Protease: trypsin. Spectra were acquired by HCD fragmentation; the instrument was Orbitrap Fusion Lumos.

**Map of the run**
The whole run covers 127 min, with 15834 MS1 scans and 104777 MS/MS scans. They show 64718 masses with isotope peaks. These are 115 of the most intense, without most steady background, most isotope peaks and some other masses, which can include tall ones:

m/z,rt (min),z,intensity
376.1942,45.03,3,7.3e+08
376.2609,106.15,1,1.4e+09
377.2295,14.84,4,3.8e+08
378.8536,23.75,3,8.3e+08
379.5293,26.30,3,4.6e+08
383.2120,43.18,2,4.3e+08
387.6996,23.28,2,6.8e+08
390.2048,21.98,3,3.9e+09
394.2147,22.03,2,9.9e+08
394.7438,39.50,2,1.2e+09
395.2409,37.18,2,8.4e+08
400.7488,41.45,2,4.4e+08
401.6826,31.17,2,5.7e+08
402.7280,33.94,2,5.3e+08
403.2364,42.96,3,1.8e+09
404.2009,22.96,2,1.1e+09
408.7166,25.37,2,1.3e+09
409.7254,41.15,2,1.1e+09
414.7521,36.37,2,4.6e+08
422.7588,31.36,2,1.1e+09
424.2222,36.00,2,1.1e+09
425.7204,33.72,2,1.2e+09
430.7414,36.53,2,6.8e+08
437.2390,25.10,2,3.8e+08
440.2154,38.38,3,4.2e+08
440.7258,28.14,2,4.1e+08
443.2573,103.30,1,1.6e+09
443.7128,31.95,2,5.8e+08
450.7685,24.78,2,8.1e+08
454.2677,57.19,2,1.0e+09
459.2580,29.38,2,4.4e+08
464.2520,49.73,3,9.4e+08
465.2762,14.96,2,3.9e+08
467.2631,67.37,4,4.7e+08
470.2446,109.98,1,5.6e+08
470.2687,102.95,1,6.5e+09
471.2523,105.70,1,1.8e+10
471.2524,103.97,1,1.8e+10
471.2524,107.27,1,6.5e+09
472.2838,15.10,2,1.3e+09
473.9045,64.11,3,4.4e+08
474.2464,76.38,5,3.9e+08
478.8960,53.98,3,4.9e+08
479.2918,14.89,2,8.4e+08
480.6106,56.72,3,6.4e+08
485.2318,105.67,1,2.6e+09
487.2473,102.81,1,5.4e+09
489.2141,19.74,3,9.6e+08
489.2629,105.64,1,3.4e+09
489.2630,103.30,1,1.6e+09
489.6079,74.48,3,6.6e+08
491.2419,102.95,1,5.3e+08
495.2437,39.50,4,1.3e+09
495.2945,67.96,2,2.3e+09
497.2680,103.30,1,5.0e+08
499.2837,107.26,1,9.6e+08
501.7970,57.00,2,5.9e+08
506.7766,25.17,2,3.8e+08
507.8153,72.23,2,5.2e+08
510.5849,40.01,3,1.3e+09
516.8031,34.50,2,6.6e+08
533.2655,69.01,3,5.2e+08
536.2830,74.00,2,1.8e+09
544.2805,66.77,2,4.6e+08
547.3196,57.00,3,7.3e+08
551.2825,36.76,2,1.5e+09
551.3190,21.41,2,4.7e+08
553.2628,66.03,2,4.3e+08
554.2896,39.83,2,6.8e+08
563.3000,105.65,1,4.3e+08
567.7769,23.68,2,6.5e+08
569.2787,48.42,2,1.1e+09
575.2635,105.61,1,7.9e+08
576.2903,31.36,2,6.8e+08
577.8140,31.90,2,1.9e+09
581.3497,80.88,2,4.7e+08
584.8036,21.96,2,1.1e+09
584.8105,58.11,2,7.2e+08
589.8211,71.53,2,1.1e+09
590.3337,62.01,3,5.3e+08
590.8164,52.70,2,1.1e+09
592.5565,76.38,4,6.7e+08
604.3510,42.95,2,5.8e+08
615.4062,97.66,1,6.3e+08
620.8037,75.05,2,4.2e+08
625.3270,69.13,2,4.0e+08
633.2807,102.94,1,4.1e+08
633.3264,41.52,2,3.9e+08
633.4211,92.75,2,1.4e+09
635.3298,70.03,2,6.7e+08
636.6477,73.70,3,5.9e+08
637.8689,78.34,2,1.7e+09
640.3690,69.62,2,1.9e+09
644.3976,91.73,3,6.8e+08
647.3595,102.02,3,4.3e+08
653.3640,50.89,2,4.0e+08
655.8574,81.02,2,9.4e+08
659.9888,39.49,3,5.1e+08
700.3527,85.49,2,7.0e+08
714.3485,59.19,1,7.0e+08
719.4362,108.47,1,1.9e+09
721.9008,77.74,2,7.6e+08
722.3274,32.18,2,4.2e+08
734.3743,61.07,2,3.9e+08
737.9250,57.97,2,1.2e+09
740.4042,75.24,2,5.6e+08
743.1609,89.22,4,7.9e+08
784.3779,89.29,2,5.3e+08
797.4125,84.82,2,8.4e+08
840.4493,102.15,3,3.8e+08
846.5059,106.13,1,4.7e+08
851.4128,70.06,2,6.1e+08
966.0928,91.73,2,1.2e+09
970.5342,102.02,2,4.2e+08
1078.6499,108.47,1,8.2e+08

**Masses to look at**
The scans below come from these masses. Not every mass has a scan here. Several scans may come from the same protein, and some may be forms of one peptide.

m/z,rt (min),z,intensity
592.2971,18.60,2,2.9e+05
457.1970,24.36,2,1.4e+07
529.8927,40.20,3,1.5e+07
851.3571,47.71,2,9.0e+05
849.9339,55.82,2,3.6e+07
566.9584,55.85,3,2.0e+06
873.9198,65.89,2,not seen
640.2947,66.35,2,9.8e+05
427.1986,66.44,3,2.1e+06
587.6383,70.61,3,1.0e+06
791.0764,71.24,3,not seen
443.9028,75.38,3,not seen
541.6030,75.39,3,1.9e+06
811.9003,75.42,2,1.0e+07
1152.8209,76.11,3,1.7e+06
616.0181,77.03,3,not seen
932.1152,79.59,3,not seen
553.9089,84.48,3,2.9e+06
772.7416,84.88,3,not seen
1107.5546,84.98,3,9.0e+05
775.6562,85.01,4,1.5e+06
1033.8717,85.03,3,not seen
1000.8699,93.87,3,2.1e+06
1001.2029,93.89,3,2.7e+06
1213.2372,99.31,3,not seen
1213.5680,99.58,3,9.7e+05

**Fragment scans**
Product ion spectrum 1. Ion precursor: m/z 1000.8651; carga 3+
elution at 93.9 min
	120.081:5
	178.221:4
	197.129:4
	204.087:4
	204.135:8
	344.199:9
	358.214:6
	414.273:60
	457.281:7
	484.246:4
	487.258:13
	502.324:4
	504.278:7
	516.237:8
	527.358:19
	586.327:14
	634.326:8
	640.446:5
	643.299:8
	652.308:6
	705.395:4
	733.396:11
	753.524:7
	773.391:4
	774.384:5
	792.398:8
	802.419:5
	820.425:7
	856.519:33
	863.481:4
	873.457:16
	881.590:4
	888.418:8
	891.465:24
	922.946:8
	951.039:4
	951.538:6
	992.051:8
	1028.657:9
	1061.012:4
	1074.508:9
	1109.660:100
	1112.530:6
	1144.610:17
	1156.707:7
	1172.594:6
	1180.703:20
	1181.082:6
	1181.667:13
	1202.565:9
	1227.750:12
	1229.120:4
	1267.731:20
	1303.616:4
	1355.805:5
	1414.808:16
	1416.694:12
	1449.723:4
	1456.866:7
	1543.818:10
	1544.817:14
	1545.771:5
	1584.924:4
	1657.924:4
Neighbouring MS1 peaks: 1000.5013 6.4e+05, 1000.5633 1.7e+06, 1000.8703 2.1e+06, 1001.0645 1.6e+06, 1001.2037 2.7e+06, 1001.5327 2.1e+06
Fragment matches: imm. F at 120.08 | y2 at 204.14 | y4 at 414.27 | b4 at 516.24 | y5 at 527.36 | y6 at 640.45 | b10-H2O(2+) at 643.30 | b10(2+) at 652.31 | y7 at 753.52 | y8 at 881.59 | b7 at 888.42 | b15(2+) at 922.95 | y9 at 1028.66 | b8 at 1074.51 | y10 at 1156.71 | b19-NH3(2+) at 1172.59 | b19(2+) at 1181.08 | b9 at 1202.57 | y11 at 1227.75 | b20-NH3(2+) at 1229.12 | b10 at 1303.62 | y12 at 1355.81 | b11 at 1416.69 | y13 at 1456.87 | y14 at 1584.92
Peptide: AC(cam)QRPQFWQTLQTQAQFQLLLPLGK - 90%

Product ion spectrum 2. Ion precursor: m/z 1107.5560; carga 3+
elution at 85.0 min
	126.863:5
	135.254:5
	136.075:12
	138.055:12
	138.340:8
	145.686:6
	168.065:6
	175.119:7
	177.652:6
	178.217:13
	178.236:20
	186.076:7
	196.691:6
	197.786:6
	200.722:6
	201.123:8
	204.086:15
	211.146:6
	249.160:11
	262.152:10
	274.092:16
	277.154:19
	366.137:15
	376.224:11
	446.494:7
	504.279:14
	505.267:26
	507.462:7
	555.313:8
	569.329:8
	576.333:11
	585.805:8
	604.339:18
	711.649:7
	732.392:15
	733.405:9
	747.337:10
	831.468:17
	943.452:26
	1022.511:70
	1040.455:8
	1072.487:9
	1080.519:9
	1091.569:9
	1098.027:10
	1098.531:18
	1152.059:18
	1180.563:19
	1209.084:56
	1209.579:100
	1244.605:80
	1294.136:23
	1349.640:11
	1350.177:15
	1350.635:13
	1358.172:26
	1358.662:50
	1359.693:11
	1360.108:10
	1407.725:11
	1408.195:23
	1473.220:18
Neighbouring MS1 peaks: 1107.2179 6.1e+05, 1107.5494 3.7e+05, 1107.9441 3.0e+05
Fragment matches: imm. Y at 136.08 | y1 at 175.12 | internal-PL at 211.15 | a2 at 249.16 | b2 at 277.15 | b3 at 376.22 | b4 at 505.27 | y10-NH3(2+) at 585.81 | b5 at 604.34 | b6 at 732.39 | b7 at 831.47 | y17(2+) at 1022.51 | y20(2+) at 1152.06 | y21(2+) at 1180.56 | y22(2+) at 1209.08 | y22(2+) iso1 at 1209.58 | y23(2+) at 1244.61 | y24(2+) at 1294.14 | y25-NH3(2+) at 1349.64 | y25(2+) at 1358.17
Peptide: YIVEVQVAGGSGDPLWMDVDRPEETSTIVR at M+2 - 90%

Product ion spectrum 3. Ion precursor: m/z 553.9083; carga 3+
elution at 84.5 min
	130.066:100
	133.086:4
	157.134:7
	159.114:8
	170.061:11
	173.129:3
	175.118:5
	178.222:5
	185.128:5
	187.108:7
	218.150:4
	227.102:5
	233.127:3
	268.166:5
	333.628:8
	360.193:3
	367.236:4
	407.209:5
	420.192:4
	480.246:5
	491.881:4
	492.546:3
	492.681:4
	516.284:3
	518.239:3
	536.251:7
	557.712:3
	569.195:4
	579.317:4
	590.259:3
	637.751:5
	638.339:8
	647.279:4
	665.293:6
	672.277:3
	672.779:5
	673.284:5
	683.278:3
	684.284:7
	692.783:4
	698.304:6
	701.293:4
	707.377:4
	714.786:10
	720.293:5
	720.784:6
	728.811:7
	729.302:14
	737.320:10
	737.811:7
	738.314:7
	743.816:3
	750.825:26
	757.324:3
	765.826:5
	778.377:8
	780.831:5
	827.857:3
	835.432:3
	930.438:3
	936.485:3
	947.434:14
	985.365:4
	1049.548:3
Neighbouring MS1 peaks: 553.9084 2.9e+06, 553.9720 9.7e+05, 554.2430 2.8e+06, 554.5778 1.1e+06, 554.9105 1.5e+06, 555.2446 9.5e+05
Fragment matches: no ion series assigned
Peptide: unidentified

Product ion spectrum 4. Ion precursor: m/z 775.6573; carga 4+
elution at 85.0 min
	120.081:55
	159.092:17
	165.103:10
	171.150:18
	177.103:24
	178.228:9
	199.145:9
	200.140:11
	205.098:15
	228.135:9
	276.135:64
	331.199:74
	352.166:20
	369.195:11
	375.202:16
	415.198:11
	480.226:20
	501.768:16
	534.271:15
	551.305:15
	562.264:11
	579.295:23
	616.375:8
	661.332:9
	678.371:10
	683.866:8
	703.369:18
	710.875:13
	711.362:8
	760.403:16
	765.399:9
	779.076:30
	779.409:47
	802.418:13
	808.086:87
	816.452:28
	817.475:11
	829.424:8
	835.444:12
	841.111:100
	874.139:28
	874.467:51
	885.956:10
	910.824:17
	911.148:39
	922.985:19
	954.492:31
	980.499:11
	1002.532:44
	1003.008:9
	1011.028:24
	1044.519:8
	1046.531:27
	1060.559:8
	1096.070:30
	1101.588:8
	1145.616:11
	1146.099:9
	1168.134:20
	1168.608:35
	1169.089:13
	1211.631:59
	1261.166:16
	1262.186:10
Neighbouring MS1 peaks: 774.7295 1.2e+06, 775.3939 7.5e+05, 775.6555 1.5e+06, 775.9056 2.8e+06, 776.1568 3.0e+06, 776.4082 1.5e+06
Fragment matches: imm. F at 120.08 | imm. W at 159.09 | internal-VV-CO at 171.15 | a2 at 177.10 | internal-VV at 199.15 | internal-QV-CO at 200.14 | b2 at 205.10 | internal-QV at 228.14 | internal-FQ at 276.14 | y3 at 331.20 | b3 at 352.17 | internal-FQV at 375.20 | b4 at 480.23 | y8(2+) at 501.77 | y9(2+) at 551.31 | b5-NH3 at 562.26 | b5 at 579.30 | b6-NH3 at 661.33 | b6 at 678.37 | y6 at 703.37 | b7 at 765.40 | y21(3+) at 779.08 | y21(3+) iso1 at 779.41 | y22(3+) at 808.09 | y7 at 816.45 | y14(2+) at 829.42 | y23(3+) at 841.11 | y24(3+) at 874.14 | y24(3+) iso1 at 874.47 | y15(2+) at 885.96 | y16(2+) at 954.49 | b10 at 980.50 | y8 at 1002.53 | y17(2+) at 1011.03 | y18(2+) at 1060.56 | y9 at 1101.59 | y22(2+) at 1211.63 | y23(2+) at 1261.17
Peptide: GFFQVVSGGTVLHLQQGDQVWIEKDPSK - 99%

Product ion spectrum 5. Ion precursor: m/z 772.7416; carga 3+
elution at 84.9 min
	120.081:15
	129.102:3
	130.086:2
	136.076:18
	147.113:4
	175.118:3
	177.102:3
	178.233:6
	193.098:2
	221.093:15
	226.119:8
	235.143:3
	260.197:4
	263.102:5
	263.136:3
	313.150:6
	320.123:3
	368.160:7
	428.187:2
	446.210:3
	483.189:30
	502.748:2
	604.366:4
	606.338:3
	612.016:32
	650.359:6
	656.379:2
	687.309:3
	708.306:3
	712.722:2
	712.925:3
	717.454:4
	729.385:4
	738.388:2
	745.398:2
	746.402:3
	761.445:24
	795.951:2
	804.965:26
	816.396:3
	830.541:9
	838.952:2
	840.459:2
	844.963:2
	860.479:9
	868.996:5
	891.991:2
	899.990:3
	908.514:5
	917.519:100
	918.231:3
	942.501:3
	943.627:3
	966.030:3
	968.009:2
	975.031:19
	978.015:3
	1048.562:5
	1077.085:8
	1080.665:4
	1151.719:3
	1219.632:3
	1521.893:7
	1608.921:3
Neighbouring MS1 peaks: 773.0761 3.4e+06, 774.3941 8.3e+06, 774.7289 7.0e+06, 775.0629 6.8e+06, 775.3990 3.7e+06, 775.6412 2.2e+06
Fragment matches: imm. F at 120.08 | y1-H2O at 129.10 | y1-NH3 at 130.09 | imm. Y at 136.08 | y1 at 147.11 | a2 at 193.10 | b2 at 221.09 | internal-PQ at 226.12 | y2 at 260.20 | internal-FD at 263.10 | internal-PQS at 313.15 | internal-GFD at 320.12 | b3 at 368.16 | b4 at 483.19 | y6 at 604.37 | y18(3+) at 650.36 | y12(2+) at 656.38 | b12(2+) at 687.31 | b6 at 708.31 | y13(2+) at 712.93 | y7 at 717.45 | y14(2+) at 761.45 | y15-H2O(2+) at 795.95 | y15(2+) at 804.97 | y8 at 830.54 | y16-NH3(2+) at 860.48 | y16(2+) at 869.00 | y17-H2O(2+) at 908.51 | y17(2+) at 917.52 | y9 at 943.63 | y18-H2O(2+) at 966.03 | y18(2+) at 975.03 | y19(2+) at 1048.56 | y20(2+) at 1077.09 | y10 at 1080.67 | y11 at 1151.72 | y14 at 1521.89 | y15 at 1608.92
Peptide: YGFDPQSPLC(cam)AHIILSGTVIK - 99%

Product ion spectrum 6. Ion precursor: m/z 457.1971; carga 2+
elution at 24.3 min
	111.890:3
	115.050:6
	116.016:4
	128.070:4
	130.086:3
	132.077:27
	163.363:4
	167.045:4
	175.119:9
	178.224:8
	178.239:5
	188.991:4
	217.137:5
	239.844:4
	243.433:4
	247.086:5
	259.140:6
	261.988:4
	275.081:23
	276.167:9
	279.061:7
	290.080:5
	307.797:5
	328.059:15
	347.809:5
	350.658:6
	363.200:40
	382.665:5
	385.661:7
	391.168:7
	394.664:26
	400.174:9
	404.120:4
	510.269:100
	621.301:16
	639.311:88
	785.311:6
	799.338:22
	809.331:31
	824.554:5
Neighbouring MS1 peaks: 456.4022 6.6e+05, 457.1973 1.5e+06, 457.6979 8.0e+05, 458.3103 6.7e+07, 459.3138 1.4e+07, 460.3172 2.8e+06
Fragment matches: y1 at 175.12 | a2 at 247.09 | y2-NH3 at 259.14 | b2 at 275.08 | y2 at 276.17 | internal-C(cam)E at 290.08 | y3 at 363.20 | y6-H2O(2+) at 391.17 | y6(2+) at 400.17 | b3 at 404.12 | y4 at 510.27 | y5-H2O at 621.30 | y5 at 639.31 | y6 at 799.34
Peptide: NC(cam)EFSTR - 99%

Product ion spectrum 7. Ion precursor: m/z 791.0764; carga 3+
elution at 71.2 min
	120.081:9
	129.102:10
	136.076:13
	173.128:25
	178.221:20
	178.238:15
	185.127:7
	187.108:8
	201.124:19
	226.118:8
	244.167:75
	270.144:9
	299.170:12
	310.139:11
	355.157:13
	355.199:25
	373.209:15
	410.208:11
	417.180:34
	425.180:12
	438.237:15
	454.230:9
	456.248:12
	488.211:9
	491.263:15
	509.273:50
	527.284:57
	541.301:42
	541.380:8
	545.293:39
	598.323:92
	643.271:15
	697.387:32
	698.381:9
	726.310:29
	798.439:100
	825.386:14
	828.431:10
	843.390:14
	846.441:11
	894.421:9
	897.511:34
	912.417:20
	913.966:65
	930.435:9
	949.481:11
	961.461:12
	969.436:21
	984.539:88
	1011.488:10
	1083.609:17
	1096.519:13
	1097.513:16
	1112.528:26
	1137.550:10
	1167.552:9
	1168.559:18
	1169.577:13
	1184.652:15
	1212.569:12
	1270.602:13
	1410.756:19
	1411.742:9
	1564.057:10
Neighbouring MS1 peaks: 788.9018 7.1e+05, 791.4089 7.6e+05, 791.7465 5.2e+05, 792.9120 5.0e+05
Fragment matches: imm. F at 120.08 | y1-H2O at 129.10 | a2 at 173.13 | y3(2+) at 187.11 | b2 at 201.12 | internal-APG at 226.12 | y2 at 244.17 | internal-TAP at 270.14 | b4-H2O at 355.20 | b4 at 373.21 | internal-PGFD at 417.18 | b5-H2O at 456.25 | b6-H2O at 527.28 | y5 at 541.30 | b6 at 545.29 | y6 at 598.32 | internal-PGFDPE at 643.27 | y7 at 697.39 | y8 at 798.44 | b9-H2O at 828.43 | b9 at 846.44 | y9 at 897.51 | y18(2+) at 913.97 | y19(2+) at 949.48 | b10 at 961.46 | y10 at 984.54 | y11 at 1083.61 | y12 at 1184.65 | b13-H2O at 1270.60 | y14 at 1410.76
Peptide: TVTATAPGFDPETVSVTVGPAEPK - 99%

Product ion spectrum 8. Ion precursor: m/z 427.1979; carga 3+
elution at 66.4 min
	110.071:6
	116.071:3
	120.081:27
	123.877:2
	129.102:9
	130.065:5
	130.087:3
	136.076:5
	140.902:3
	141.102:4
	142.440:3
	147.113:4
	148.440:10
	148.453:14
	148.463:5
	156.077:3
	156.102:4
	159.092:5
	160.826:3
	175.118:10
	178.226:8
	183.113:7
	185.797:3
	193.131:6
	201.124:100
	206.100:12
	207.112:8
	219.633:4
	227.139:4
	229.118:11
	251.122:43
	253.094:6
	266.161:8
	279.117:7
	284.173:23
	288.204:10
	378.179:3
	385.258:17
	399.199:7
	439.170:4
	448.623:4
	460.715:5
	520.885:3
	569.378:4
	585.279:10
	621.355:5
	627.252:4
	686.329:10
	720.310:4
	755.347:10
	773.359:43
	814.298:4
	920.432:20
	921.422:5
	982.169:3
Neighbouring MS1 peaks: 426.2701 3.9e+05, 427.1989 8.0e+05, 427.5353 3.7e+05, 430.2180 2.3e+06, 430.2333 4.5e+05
Fragment matches: imm. H at 110.07 | imm. F at 120.08 | y1-H2O at 129.10 | y1-NH3 at 130.09 | y1 at 147.11 | imm. W at 159.09 | a2 at 201.12 | b2 at 229.12 | internal-MF-CO at 251.12 | internal-DH at 253.09 | y2-H2O at 266.16 | internal-MF at 279.12 | y2 at 284.17 | y6-H2O(2+) at 378.18 | y3 at 399.20 | internal-WDH at 439.17 | y7(2+) at 460.72 | y4 at 585.28 | y5 at 686.33 | y6-H2O at 755.35 | y6 at 773.36 | y7 at 920.43
Peptide: DLMFSTWDHK - 99%

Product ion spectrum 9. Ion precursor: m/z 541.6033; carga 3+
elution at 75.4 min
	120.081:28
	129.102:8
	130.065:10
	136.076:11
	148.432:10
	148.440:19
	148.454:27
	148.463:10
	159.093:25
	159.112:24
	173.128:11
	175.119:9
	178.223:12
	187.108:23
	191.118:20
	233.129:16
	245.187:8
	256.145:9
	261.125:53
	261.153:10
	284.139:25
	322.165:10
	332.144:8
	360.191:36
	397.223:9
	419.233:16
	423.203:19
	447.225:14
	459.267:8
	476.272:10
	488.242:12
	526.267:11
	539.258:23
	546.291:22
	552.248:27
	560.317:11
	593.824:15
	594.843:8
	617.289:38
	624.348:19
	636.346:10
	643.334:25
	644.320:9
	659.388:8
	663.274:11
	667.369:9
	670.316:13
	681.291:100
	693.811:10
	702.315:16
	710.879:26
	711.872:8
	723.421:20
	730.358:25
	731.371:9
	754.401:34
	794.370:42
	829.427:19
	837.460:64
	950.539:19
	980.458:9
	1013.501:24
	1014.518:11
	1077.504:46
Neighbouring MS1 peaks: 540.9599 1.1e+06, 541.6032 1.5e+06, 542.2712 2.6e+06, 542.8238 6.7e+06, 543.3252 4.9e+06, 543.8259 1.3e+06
Fragment matches: imm. Y at 136.08 | imm. W at 159.09 | a2 at 159.11 | y1 at 175.12 | b2 at 187.11 | y5-H2O(2+) at 332.14 | internal-PYV at 360.19 | internal-PWI at 397.22 | a4 at 419.23 | y3 at 423.20 | b4 at 447.23 | internal-PWIE at 526.27 | y8(2+) at 539.26 | b5 at 546.29 | y4 at 552.25 | y5-CH4SO at 617.29 | b6 at 643.33 | y5-H2O at 663.27 | y10(2+) at 670.32 | y5 at 681.29 | y6 at 794.37 | b7 at 829.43 | y7 at 980.46 | y8-CH4SO at 1013.50 | y8 at 1077.50
Peptide: VSPYVPWIEETM(ox)R - 99%

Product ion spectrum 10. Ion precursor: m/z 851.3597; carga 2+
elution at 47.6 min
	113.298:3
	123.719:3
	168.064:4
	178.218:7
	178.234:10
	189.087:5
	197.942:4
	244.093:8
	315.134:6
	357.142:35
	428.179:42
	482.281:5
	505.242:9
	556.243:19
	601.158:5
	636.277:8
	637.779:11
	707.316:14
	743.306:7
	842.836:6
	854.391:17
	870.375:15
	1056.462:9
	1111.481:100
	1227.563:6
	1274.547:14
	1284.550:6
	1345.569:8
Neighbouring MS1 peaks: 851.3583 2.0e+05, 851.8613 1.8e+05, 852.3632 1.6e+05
Fragment matches: internal-NE at 244.09 | b3 at 357.14 | b4 at 428.18 | y4 at 482.28 | y9(2+) at 556.24 | y10(2+) at 637.78 | prec-NH3(2+) at 842.84 | y7 at 854.39 | y9 at 1111.48 | y10 at 1274.55 | y11 at 1345.57
Peptide: (ac)-ANEAYPC(cam)PC(cam)DIGHR - 85%; or other - 15%

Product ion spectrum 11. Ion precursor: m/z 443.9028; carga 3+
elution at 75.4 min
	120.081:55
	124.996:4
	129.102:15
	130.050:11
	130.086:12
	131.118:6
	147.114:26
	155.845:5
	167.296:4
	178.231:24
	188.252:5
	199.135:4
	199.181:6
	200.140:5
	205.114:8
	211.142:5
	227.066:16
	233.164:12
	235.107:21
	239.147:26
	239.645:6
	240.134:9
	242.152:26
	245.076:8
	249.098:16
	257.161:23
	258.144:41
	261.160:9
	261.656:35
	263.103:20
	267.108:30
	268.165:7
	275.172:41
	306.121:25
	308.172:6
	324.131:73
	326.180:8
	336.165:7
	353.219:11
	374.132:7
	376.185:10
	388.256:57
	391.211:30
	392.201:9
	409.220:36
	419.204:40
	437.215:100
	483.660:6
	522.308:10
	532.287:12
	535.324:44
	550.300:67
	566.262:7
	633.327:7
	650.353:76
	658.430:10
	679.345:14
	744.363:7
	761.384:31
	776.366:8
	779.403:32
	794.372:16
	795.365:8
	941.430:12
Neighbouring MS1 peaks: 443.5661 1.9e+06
Fragment matches: imm. F at 120.08 | y1-H2O at 129.10 | y1-NH3 at 130.09 | y1 at 147.11 | internal-ED-H2O at 227.07 | internal-FL-CO at 233.16 | internal-DF-CO at 235.11 | internal-LQ at 242.15 | internal-ED at 245.08 | b2-H2O at 249.10 | y2-H2O at 257.16 | y2-NH3 at 258.14 | internal-FL at 261.16 | internal-DF at 263.10 | b2 at 267.11 | y4(2+) at 268.17 | y2 at 275.17 | b3-H2O at 306.12 | internal-HGL at 308.17 | b3 at 324.13 | internal-DFL at 376.19 | y3 at 388.26 | a4 at 409.22 | b4-H2O at 419.20 | b4 at 437.22 | a5 at 522.31 | b5-H2O at 532.29 | y4 at 535.32 | b5 at 550.30 | y5-NH3 at 633.33 | y5 at 650.35 | b6 at 679.35 | y6-H2O at 761.38 | b7-H2O at 776.37 | y6 at 779.40 | b7 at 794.37 | b8 at 941.43
Peptide: EHGLLEDFLQK at M+1 - 99%

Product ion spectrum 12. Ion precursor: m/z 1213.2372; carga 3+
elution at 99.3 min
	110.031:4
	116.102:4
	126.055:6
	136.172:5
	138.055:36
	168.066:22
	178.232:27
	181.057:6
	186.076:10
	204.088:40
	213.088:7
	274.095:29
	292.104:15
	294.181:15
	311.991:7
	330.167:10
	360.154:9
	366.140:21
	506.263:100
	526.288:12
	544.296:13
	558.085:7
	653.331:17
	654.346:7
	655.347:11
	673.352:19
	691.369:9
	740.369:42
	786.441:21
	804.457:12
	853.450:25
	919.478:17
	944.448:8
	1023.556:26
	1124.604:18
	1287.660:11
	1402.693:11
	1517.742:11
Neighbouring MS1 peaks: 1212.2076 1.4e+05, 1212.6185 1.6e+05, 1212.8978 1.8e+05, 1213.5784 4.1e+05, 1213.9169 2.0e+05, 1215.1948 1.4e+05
Fragment matches: b2-H2O at 213.09 | y2 at 294.18 | b3 at 330.17 | internal-FPD at 360.15 | y4 at 506.26 | b5-H2O at 526.29 | b5 at 544.30 | y5 at 653.33 | b6-H2O at 673.35 | b6 at 691.37 | y6 at 740.37 | b7-H2O at 786.44 | b7 at 804.46 | y7 at 853.45 | b8 at 919.48 | y9 at 1023.56 | y10 at 1124.60 | y11 at 1287.66 | y12 at 1402.69 | b14 at 1517.74
Peptide: ETVLTFIDPEGSEVDMVEENDYTGIISFPDFK at M+1 - 85%; or other - 15%

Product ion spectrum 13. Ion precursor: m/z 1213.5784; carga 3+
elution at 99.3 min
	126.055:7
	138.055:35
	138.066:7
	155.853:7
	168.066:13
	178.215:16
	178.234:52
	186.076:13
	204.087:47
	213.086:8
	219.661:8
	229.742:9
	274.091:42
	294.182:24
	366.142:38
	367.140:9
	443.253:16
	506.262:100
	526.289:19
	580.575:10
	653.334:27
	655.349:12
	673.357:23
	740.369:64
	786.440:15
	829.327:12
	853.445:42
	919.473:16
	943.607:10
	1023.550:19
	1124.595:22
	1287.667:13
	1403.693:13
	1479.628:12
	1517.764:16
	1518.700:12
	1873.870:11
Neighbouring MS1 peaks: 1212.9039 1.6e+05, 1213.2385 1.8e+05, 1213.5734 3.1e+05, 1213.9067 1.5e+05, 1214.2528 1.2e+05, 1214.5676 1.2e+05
Fragment matches: b2-H2O at 213.09 | y2 at 294.18 | b4 at 443.25 | y4 at 506.26 | b5-H2O at 526.29 | y5 at 653.33 | b6-H2O at 673.36 | y6 at 740.37 | b7-H2O at 786.44 | y7 at 853.45 | b8 at 919.47 | y9 at 1023.55 | y10 at 1124.60 | y11 at 1287.67 | b14 at 1517.76 | y16 at 1873.87
Peptide: ETVLTFIDPEGSEVDMVEENDYTGIISFPDFK at M+2 - 85%; or other - 15%

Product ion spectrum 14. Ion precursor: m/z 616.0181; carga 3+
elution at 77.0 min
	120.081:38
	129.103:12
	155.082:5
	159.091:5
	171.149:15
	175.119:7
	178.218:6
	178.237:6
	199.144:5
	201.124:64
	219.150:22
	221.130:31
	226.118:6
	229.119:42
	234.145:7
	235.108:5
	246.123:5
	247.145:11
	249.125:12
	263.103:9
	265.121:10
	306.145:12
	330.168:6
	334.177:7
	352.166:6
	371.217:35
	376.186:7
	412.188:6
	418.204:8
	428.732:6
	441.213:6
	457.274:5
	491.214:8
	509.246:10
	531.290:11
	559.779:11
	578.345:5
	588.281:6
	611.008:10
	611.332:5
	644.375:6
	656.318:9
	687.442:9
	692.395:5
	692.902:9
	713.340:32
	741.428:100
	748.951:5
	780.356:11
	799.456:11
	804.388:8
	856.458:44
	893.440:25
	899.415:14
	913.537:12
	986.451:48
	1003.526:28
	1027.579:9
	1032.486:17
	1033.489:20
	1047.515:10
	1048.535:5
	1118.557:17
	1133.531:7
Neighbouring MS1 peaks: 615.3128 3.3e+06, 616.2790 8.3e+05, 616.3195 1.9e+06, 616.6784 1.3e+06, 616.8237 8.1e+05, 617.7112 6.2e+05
Fragment matches: imm. F at 120.08 | y1-H2O at 129.10 | a2 at 221.13 | y2 at 234.15 | b2 at 249.13 | y9(2+) at 457.27 | y11(2+) at 578.35 | y7 at 687.44 | y13(2+) at 692.40 | y14(2+) at 748.95 | y15(2+) at 799.46 | y9 at 913.54 | y10 at 1027.58
Peptide: TFTLDIKNPEGIAVISK - 99%

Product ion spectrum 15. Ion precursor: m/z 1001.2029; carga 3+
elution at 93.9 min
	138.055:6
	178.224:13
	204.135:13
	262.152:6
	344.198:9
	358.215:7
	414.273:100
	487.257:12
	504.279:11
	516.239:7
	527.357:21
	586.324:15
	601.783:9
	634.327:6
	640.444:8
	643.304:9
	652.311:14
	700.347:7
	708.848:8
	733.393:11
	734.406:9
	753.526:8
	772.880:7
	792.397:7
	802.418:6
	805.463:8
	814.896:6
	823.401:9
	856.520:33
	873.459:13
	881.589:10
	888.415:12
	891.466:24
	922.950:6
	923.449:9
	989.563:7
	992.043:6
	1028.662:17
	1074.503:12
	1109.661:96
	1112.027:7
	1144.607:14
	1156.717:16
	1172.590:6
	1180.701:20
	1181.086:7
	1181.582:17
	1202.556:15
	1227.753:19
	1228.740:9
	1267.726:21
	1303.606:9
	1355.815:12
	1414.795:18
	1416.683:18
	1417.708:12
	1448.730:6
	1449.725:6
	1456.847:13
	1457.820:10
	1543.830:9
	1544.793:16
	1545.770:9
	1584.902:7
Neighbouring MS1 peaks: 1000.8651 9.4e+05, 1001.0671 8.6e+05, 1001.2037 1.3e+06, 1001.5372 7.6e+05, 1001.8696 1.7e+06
Fragment matches: y2 at 204.14 | y4 at 414.27 | b4 at 516.24 | y5 at 527.36 | b9(2+) at 601.78 | y6 at 640.44 | b10-H2O(2+) at 643.30 | b10(2+) at 652.31 | b11(2+) at 708.85 | y7 at 753.53 | b12(2+) at 772.88 | b13-NH3(2+) at 814.90 | b13(2+) at 823.40 | y8 at 881.59 | b7 at 888.42 | b15(2+) at 922.95 | b15(2+) iso1 at 923.45 | y9 at 1028.66 | b8 at 1074.50 | y10 at 1156.72 | b19(2+) at 1181.09 | b19(2+) iso1 at 1181.58 | b9 at 1202.56 | y11 at 1227.75 | b10 at 1303.61 | y12 at 1355.82 | b11 at 1416.68 | y13 at 1456.85 | y14 at 1584.90
Peptide: AC(cam)QRPQFWQTLQTQAQFQLLLPLGK at M+1 - 99%

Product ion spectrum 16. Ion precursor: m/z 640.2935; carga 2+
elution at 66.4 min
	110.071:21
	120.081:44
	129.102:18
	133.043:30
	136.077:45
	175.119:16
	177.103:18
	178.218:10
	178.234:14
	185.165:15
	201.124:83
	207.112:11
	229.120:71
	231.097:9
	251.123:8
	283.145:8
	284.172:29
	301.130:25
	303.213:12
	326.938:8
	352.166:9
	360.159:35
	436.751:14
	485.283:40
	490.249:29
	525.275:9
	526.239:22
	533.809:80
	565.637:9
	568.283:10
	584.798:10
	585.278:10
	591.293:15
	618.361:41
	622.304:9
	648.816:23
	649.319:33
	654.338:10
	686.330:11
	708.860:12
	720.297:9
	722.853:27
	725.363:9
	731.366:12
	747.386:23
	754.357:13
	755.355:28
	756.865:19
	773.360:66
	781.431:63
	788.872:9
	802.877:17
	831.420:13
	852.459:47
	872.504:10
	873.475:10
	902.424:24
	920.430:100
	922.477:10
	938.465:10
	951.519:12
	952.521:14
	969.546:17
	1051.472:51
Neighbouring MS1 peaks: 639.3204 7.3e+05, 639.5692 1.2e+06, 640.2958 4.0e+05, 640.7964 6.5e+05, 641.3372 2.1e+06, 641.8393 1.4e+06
Same neutral mass as scan 8, in a different charge state and at about the same time. Recurring here: that scan's b2, y2, y4, y5, y6 and y7.
Fragment matches: imm. H at 110.07 | imm. F at 120.08 | y1-H2O at 129.10 | a2 at 201.12 | b2 at 229.12 | y2 at 284.17 | b3 at 360.16 | y8(2+) at 526.24 | y4 at 585.28 | y5 at 686.33 | y6-H2O at 755.36 | y6 at 773.36 | y7-H2O at 902.42 | y7 at 920.43 | y8 at 1051.47
Peptide: DLMFSTWDHK - 99%

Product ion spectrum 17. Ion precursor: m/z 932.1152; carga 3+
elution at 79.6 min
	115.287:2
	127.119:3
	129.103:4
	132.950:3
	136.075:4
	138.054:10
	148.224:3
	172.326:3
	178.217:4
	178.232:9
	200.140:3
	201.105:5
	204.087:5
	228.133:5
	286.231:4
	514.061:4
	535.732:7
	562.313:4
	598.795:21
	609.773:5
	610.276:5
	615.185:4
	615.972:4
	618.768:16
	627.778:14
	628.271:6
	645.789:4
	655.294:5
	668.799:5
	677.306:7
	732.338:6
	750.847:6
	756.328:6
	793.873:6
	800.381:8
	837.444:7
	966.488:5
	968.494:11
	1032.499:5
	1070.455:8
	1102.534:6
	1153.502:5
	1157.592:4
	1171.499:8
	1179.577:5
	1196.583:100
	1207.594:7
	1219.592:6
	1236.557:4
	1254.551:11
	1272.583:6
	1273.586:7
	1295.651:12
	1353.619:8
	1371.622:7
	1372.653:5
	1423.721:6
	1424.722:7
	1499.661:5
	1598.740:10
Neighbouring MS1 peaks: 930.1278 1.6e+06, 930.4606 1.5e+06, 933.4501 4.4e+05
Fragment matches: y1-H2O at 129.10 | internal-VQ-CO at 200.14 | internal-VQ at 228.13 | b9(2+) at 535.73 | y5 at 562.31 | y10(2+) at 598.80 | b11-H2O(2+) at 627.78 | b11-NH3(2+) at 628.27 | b12-H2O(2+) at 677.31 | b6 at 756.33 | y7 at 837.44 | y8 at 968.49 | b9 at 1070.46 | b10-H2O at 1153.50 | b10 at 1171.50 | y10-NH3 at 1179.58 | y10 at 1196.58 | b11-H2O at 1254.55 | y11 at 1295.65 | b12-H2O at 1353.62 | b12 at 1371.62 | y12 at 1423.72 | y12 iso1 at 1424.72 | b13 at 1499.66 | b14 at 1598.74
Peptide: EENFHVNEATTVQVPMMFQSNTIK - 90%

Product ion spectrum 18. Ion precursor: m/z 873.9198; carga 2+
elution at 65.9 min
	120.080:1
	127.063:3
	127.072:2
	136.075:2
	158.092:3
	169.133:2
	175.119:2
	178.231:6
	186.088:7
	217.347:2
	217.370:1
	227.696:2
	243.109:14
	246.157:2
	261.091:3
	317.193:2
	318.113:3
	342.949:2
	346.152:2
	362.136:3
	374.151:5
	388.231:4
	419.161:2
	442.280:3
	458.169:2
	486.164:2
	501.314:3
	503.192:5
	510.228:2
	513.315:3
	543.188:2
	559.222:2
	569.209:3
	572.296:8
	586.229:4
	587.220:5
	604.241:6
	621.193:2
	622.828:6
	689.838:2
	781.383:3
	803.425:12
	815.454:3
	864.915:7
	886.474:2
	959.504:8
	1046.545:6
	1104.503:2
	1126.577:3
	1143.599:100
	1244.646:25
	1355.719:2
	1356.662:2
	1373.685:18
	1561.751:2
Fragment matches: a2 at 158.09 | y1 at 175.12 | b2 at 186.09 | b3 at 243.11 | y2 at 246.16 | internal-ME at 261.09 | y3 at 317.19 | internal-GME at 318.11 | b4 at 374.15 | y4 at 388.23 | internal-GMET at 419.16 | b5-NH3 at 486.16 | y5 at 501.31 | b5 at 503.19 | y12(2+) at 572.30 | b6-H2O at 586.23 | b6-NH3 at 587.22 | b6 at 604.24 | y13(2+) at 622.83 | y16(2+) at 781.38 | y8 at 803.43 | prec-H2O(2+) at 864.92 | y10 at 959.50 | y11 at 1046.55 | y12-NH3 at 1126.58 | y12 at 1143.60 | y13 at 1244.65 | y14-NH3 at 1356.66 | y14 at 1373.69 | y16 at 1561.75
Peptide: NAGMETPSGVC(cam)AALAAAR - 99%

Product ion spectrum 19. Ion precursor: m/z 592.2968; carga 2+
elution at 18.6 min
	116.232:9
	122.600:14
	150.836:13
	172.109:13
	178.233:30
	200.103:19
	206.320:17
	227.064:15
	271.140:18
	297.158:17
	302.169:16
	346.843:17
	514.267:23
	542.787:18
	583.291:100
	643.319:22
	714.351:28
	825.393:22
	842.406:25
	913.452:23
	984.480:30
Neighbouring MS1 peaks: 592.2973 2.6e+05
Fragment matches: a2 at 172.11 | b2 at 200.10 | b3 at 271.14 | y6 at 514.27 | prec-H2O(2+) at 583.29 | y7 at 643.32 | y8 at 714.35 | y9-NH3 at 825.39 | y9 at 842.41 | y10 at 913.45 | y11 at 984.48
Peptide: QAAAQAEGGRPGA - 99%

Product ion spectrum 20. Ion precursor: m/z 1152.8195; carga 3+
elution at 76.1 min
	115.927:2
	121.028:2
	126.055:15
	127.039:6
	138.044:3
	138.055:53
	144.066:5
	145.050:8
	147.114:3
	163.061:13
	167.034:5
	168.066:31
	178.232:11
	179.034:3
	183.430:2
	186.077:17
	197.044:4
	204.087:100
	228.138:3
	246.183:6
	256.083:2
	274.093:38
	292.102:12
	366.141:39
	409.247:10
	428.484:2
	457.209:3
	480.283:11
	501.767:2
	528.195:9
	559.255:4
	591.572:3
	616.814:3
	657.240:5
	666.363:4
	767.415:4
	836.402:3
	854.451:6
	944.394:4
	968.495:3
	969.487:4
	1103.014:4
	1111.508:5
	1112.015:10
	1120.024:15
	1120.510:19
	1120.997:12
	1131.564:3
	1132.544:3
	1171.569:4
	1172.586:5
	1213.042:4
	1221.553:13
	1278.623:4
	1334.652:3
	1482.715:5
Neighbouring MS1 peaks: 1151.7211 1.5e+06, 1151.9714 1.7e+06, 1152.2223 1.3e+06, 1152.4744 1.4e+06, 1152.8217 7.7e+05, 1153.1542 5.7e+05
Fragment matches: oxonium HexNAc fragment at 138.06 | oxonium HexNAc fragment at 144.07 | y1 at 147.11 | oxonium HexNAc-2H2O at 168.07 | oxonium HexNAc-H2O at 186.08 | oxonium HexNAc at 204.09 | b2 at 228.14 | y2 at 246.18 | oxonium HexHexNAc at 366.14 | y3 at 409.25 | b4 at 457.21 | y4 at 480.28 | oxonium Hex2HexNAc at 528.20 | y5 at 666.36 | y6 at 767.42 | y7 at 854.45 | y8 at 968.50 | Y0(2+) at 1120.02 | y9 at 1131.56 | Y1(2+) at 1221.55 | y10 at 1278.62
Peptide: INNDFNNEFYNSTWAYVK plus an N-glycan near 1216 Da; its composition is open, taking the precursor as the M+1 isotope peak - 90%

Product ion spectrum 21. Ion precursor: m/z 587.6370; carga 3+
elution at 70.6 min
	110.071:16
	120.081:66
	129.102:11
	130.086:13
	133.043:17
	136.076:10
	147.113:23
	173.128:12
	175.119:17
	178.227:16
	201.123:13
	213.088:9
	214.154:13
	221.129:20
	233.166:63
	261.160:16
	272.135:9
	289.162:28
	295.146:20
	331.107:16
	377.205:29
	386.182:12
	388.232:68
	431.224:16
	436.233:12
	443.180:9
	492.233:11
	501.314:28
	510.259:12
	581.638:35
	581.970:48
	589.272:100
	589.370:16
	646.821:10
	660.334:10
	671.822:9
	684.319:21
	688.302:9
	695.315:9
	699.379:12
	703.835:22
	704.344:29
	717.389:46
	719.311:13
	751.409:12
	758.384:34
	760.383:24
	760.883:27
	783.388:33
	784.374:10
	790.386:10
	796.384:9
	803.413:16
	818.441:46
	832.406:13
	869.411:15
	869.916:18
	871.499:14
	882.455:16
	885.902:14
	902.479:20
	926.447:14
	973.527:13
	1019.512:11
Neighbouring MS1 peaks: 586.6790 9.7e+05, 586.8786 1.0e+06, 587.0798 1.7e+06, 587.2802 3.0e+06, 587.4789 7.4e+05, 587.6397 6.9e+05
Fragment matches: imm. H at 110.07 | imm. C(cam) at 133.04 | imm. Y at 136.08 | y1 at 175.12 | a2 at 214.15 | y2-NH3 at 272.14 | y2 at 289.16 | b7-H2O(2+) at 431.22 | y8(2+) at 510.26 | prec-H2O(3+) at 581.64 | prec-NH3(3+) at 581.97 | y10(2+) at 646.82 | y5 at 684.32 | y11-NH3(2+) at 695.32 | y11(2+) at 703.84 | y12(2+) at 760.38 | y12(2+) iso1 at 760.88 | y6 at 783.39 | y7 at 882.46 | y8 at 1019.51
Peptide: QLLNC(cam)LHVVTMYNR - 99%

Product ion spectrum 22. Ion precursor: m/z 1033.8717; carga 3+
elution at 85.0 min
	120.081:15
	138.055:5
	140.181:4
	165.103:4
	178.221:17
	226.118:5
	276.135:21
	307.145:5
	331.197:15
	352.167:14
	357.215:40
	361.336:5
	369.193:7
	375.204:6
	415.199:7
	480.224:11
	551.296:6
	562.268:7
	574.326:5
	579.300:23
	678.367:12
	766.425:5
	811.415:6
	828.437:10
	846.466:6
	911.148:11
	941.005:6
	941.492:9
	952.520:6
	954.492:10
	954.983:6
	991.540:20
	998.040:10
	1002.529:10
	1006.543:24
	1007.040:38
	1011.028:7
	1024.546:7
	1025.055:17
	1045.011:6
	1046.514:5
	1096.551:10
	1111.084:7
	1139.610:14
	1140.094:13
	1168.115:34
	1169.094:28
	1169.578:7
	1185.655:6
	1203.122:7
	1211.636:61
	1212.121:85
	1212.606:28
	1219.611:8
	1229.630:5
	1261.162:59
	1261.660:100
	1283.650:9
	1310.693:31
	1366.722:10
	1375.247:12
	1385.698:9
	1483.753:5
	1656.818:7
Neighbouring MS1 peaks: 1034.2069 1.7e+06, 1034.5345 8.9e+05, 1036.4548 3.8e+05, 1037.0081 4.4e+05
Same neutral mass as scan 4, at another charge and at about the same time. The peaks in common include that scan's b6, y3, y8, y9(2+), y16(2+), y17(2+), y22(2+) and y23(2+).
Fragment matches: imm. F at 120.08 | y3 at 331.20 | b3 at 352.17 | internal-FQV at 375.20 | b4 at 480.22 | y9(2+) at 551.30 | b5-NH3 at 562.27 | y5 at 574.33 | b5 at 579.30 | b6 at 678.37 | y16(2+) at 954.49 | y8 at 1002.53 | y17(2+) at 1011.03 | y19(2+) at 1111.08 | y20(2+) at 1139.61 | y21(2+) at 1168.12 | y22-NH3(2+) at 1203.12 | y22(2+) at 1211.64 | y10-NH3 at 1212.61 | y10 at 1229.63 | y23(2+) at 1261.16 | y23(2+) iso1 at 1261.66 | y24(2+) at 1310.69
Peptide: GFFQVVSGGTVLHLQQGDQVWIEKDPSK - 99%

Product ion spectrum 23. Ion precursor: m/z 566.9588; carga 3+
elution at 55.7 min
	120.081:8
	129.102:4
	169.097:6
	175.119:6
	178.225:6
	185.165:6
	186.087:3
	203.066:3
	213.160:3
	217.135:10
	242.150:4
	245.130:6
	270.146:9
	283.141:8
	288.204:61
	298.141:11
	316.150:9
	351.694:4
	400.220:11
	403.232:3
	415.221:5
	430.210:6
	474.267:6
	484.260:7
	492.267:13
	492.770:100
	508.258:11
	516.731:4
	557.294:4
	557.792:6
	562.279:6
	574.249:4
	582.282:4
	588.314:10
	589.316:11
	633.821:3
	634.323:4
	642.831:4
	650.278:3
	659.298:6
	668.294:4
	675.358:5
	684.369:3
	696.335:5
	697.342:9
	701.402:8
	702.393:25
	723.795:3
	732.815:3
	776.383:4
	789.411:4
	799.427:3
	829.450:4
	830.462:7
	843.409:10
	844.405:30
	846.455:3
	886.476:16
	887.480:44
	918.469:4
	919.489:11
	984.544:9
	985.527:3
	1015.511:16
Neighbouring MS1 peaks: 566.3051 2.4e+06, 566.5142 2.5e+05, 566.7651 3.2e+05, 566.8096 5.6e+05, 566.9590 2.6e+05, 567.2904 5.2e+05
Fragment matches: y1-H2O at 129.10 | b2 at 203.07 | b3-H2O at 298.14 | b3 at 316.15 | b4 at 415.22 | y9(2+) at 508.26 | y5 at 562.28 | y12-H2O(2+) at 633.82 | y12-NH3(2+) at 634.32 | y12(2+) at 642.83 | y6 at 675.36 | b7 at 684.37 | y7 at 789.41 | y8 at 918.47 | y9 at 1015.51
Peptide: DSLVPATPENIQEASK - 90%
Apparently also in the isolation window: FPGQLNADLR, 2+, precursor 565.80. Ions: y1 at 175.12 | b2 at 245.13 | y2 at 288.20 | y3 at 403.23 | b4 at 430.21 | y4 at 474.27 | y5 at 588.31 | y8 at 886.48

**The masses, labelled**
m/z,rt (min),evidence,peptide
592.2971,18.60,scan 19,QAAAQAEGGRPGA
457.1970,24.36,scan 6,NC(cam)EFSTR
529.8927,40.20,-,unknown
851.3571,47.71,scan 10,(ac)-ANEAYPC(cam)PC(cam)DIGHR
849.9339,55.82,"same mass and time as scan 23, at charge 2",DSLVPATPENIQEASK
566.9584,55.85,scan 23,DSLVPATPENIQEASK
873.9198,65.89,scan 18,NAGMETPSGVC(cam)AALAAAR
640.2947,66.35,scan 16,DLMFSTWDHK
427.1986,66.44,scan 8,DLMFSTWDHK
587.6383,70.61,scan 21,QLLNC(cam)LHVVTMYNR
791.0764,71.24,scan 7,TVTATAPGFDPETVSVTVGPAEPK
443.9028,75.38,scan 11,EHGLLEDFLQK at M+1
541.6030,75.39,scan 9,VSPYVPWIEETM(ox)R
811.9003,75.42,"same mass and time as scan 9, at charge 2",VSPYVPWIEETM(ox)R
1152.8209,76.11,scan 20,"INNDFNNEFYNSTWAYVK plus an N-glycan near 1216 Da; its composition is open, taking the precursor as the M+1 isotope peak"
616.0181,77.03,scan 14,TFTLDIKNPEGIAVISK
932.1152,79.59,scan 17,EENFHVNEATTVQVPMMFQSNTIK
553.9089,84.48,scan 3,unknown
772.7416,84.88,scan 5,YGFDPQSPLC(cam)AHIILSGTVIK
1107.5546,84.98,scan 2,YIVEVQVAGGSGDPLWMDVDRPEETSTIVR at M+2
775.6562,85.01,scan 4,GFFQVVSGGTVLHLQQGDQVWIEKDPSK
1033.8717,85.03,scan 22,GFFQVVSGGTVLHLQQGDQVWIEKDPSK
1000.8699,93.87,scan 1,AC(cam)QRPQFWQTLQTQAQFQLLLPLGK
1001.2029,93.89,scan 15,AC(cam)QRPQFWQTLQTQAQFQLLLPLGK at M+1
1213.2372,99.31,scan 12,ETVLTFIDPEGSEVDMVEENDYTGIISFPDFK at M+1
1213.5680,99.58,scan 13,ETVLTFIDPEGSEVDMVEENDYTGIISFPDFK at M+2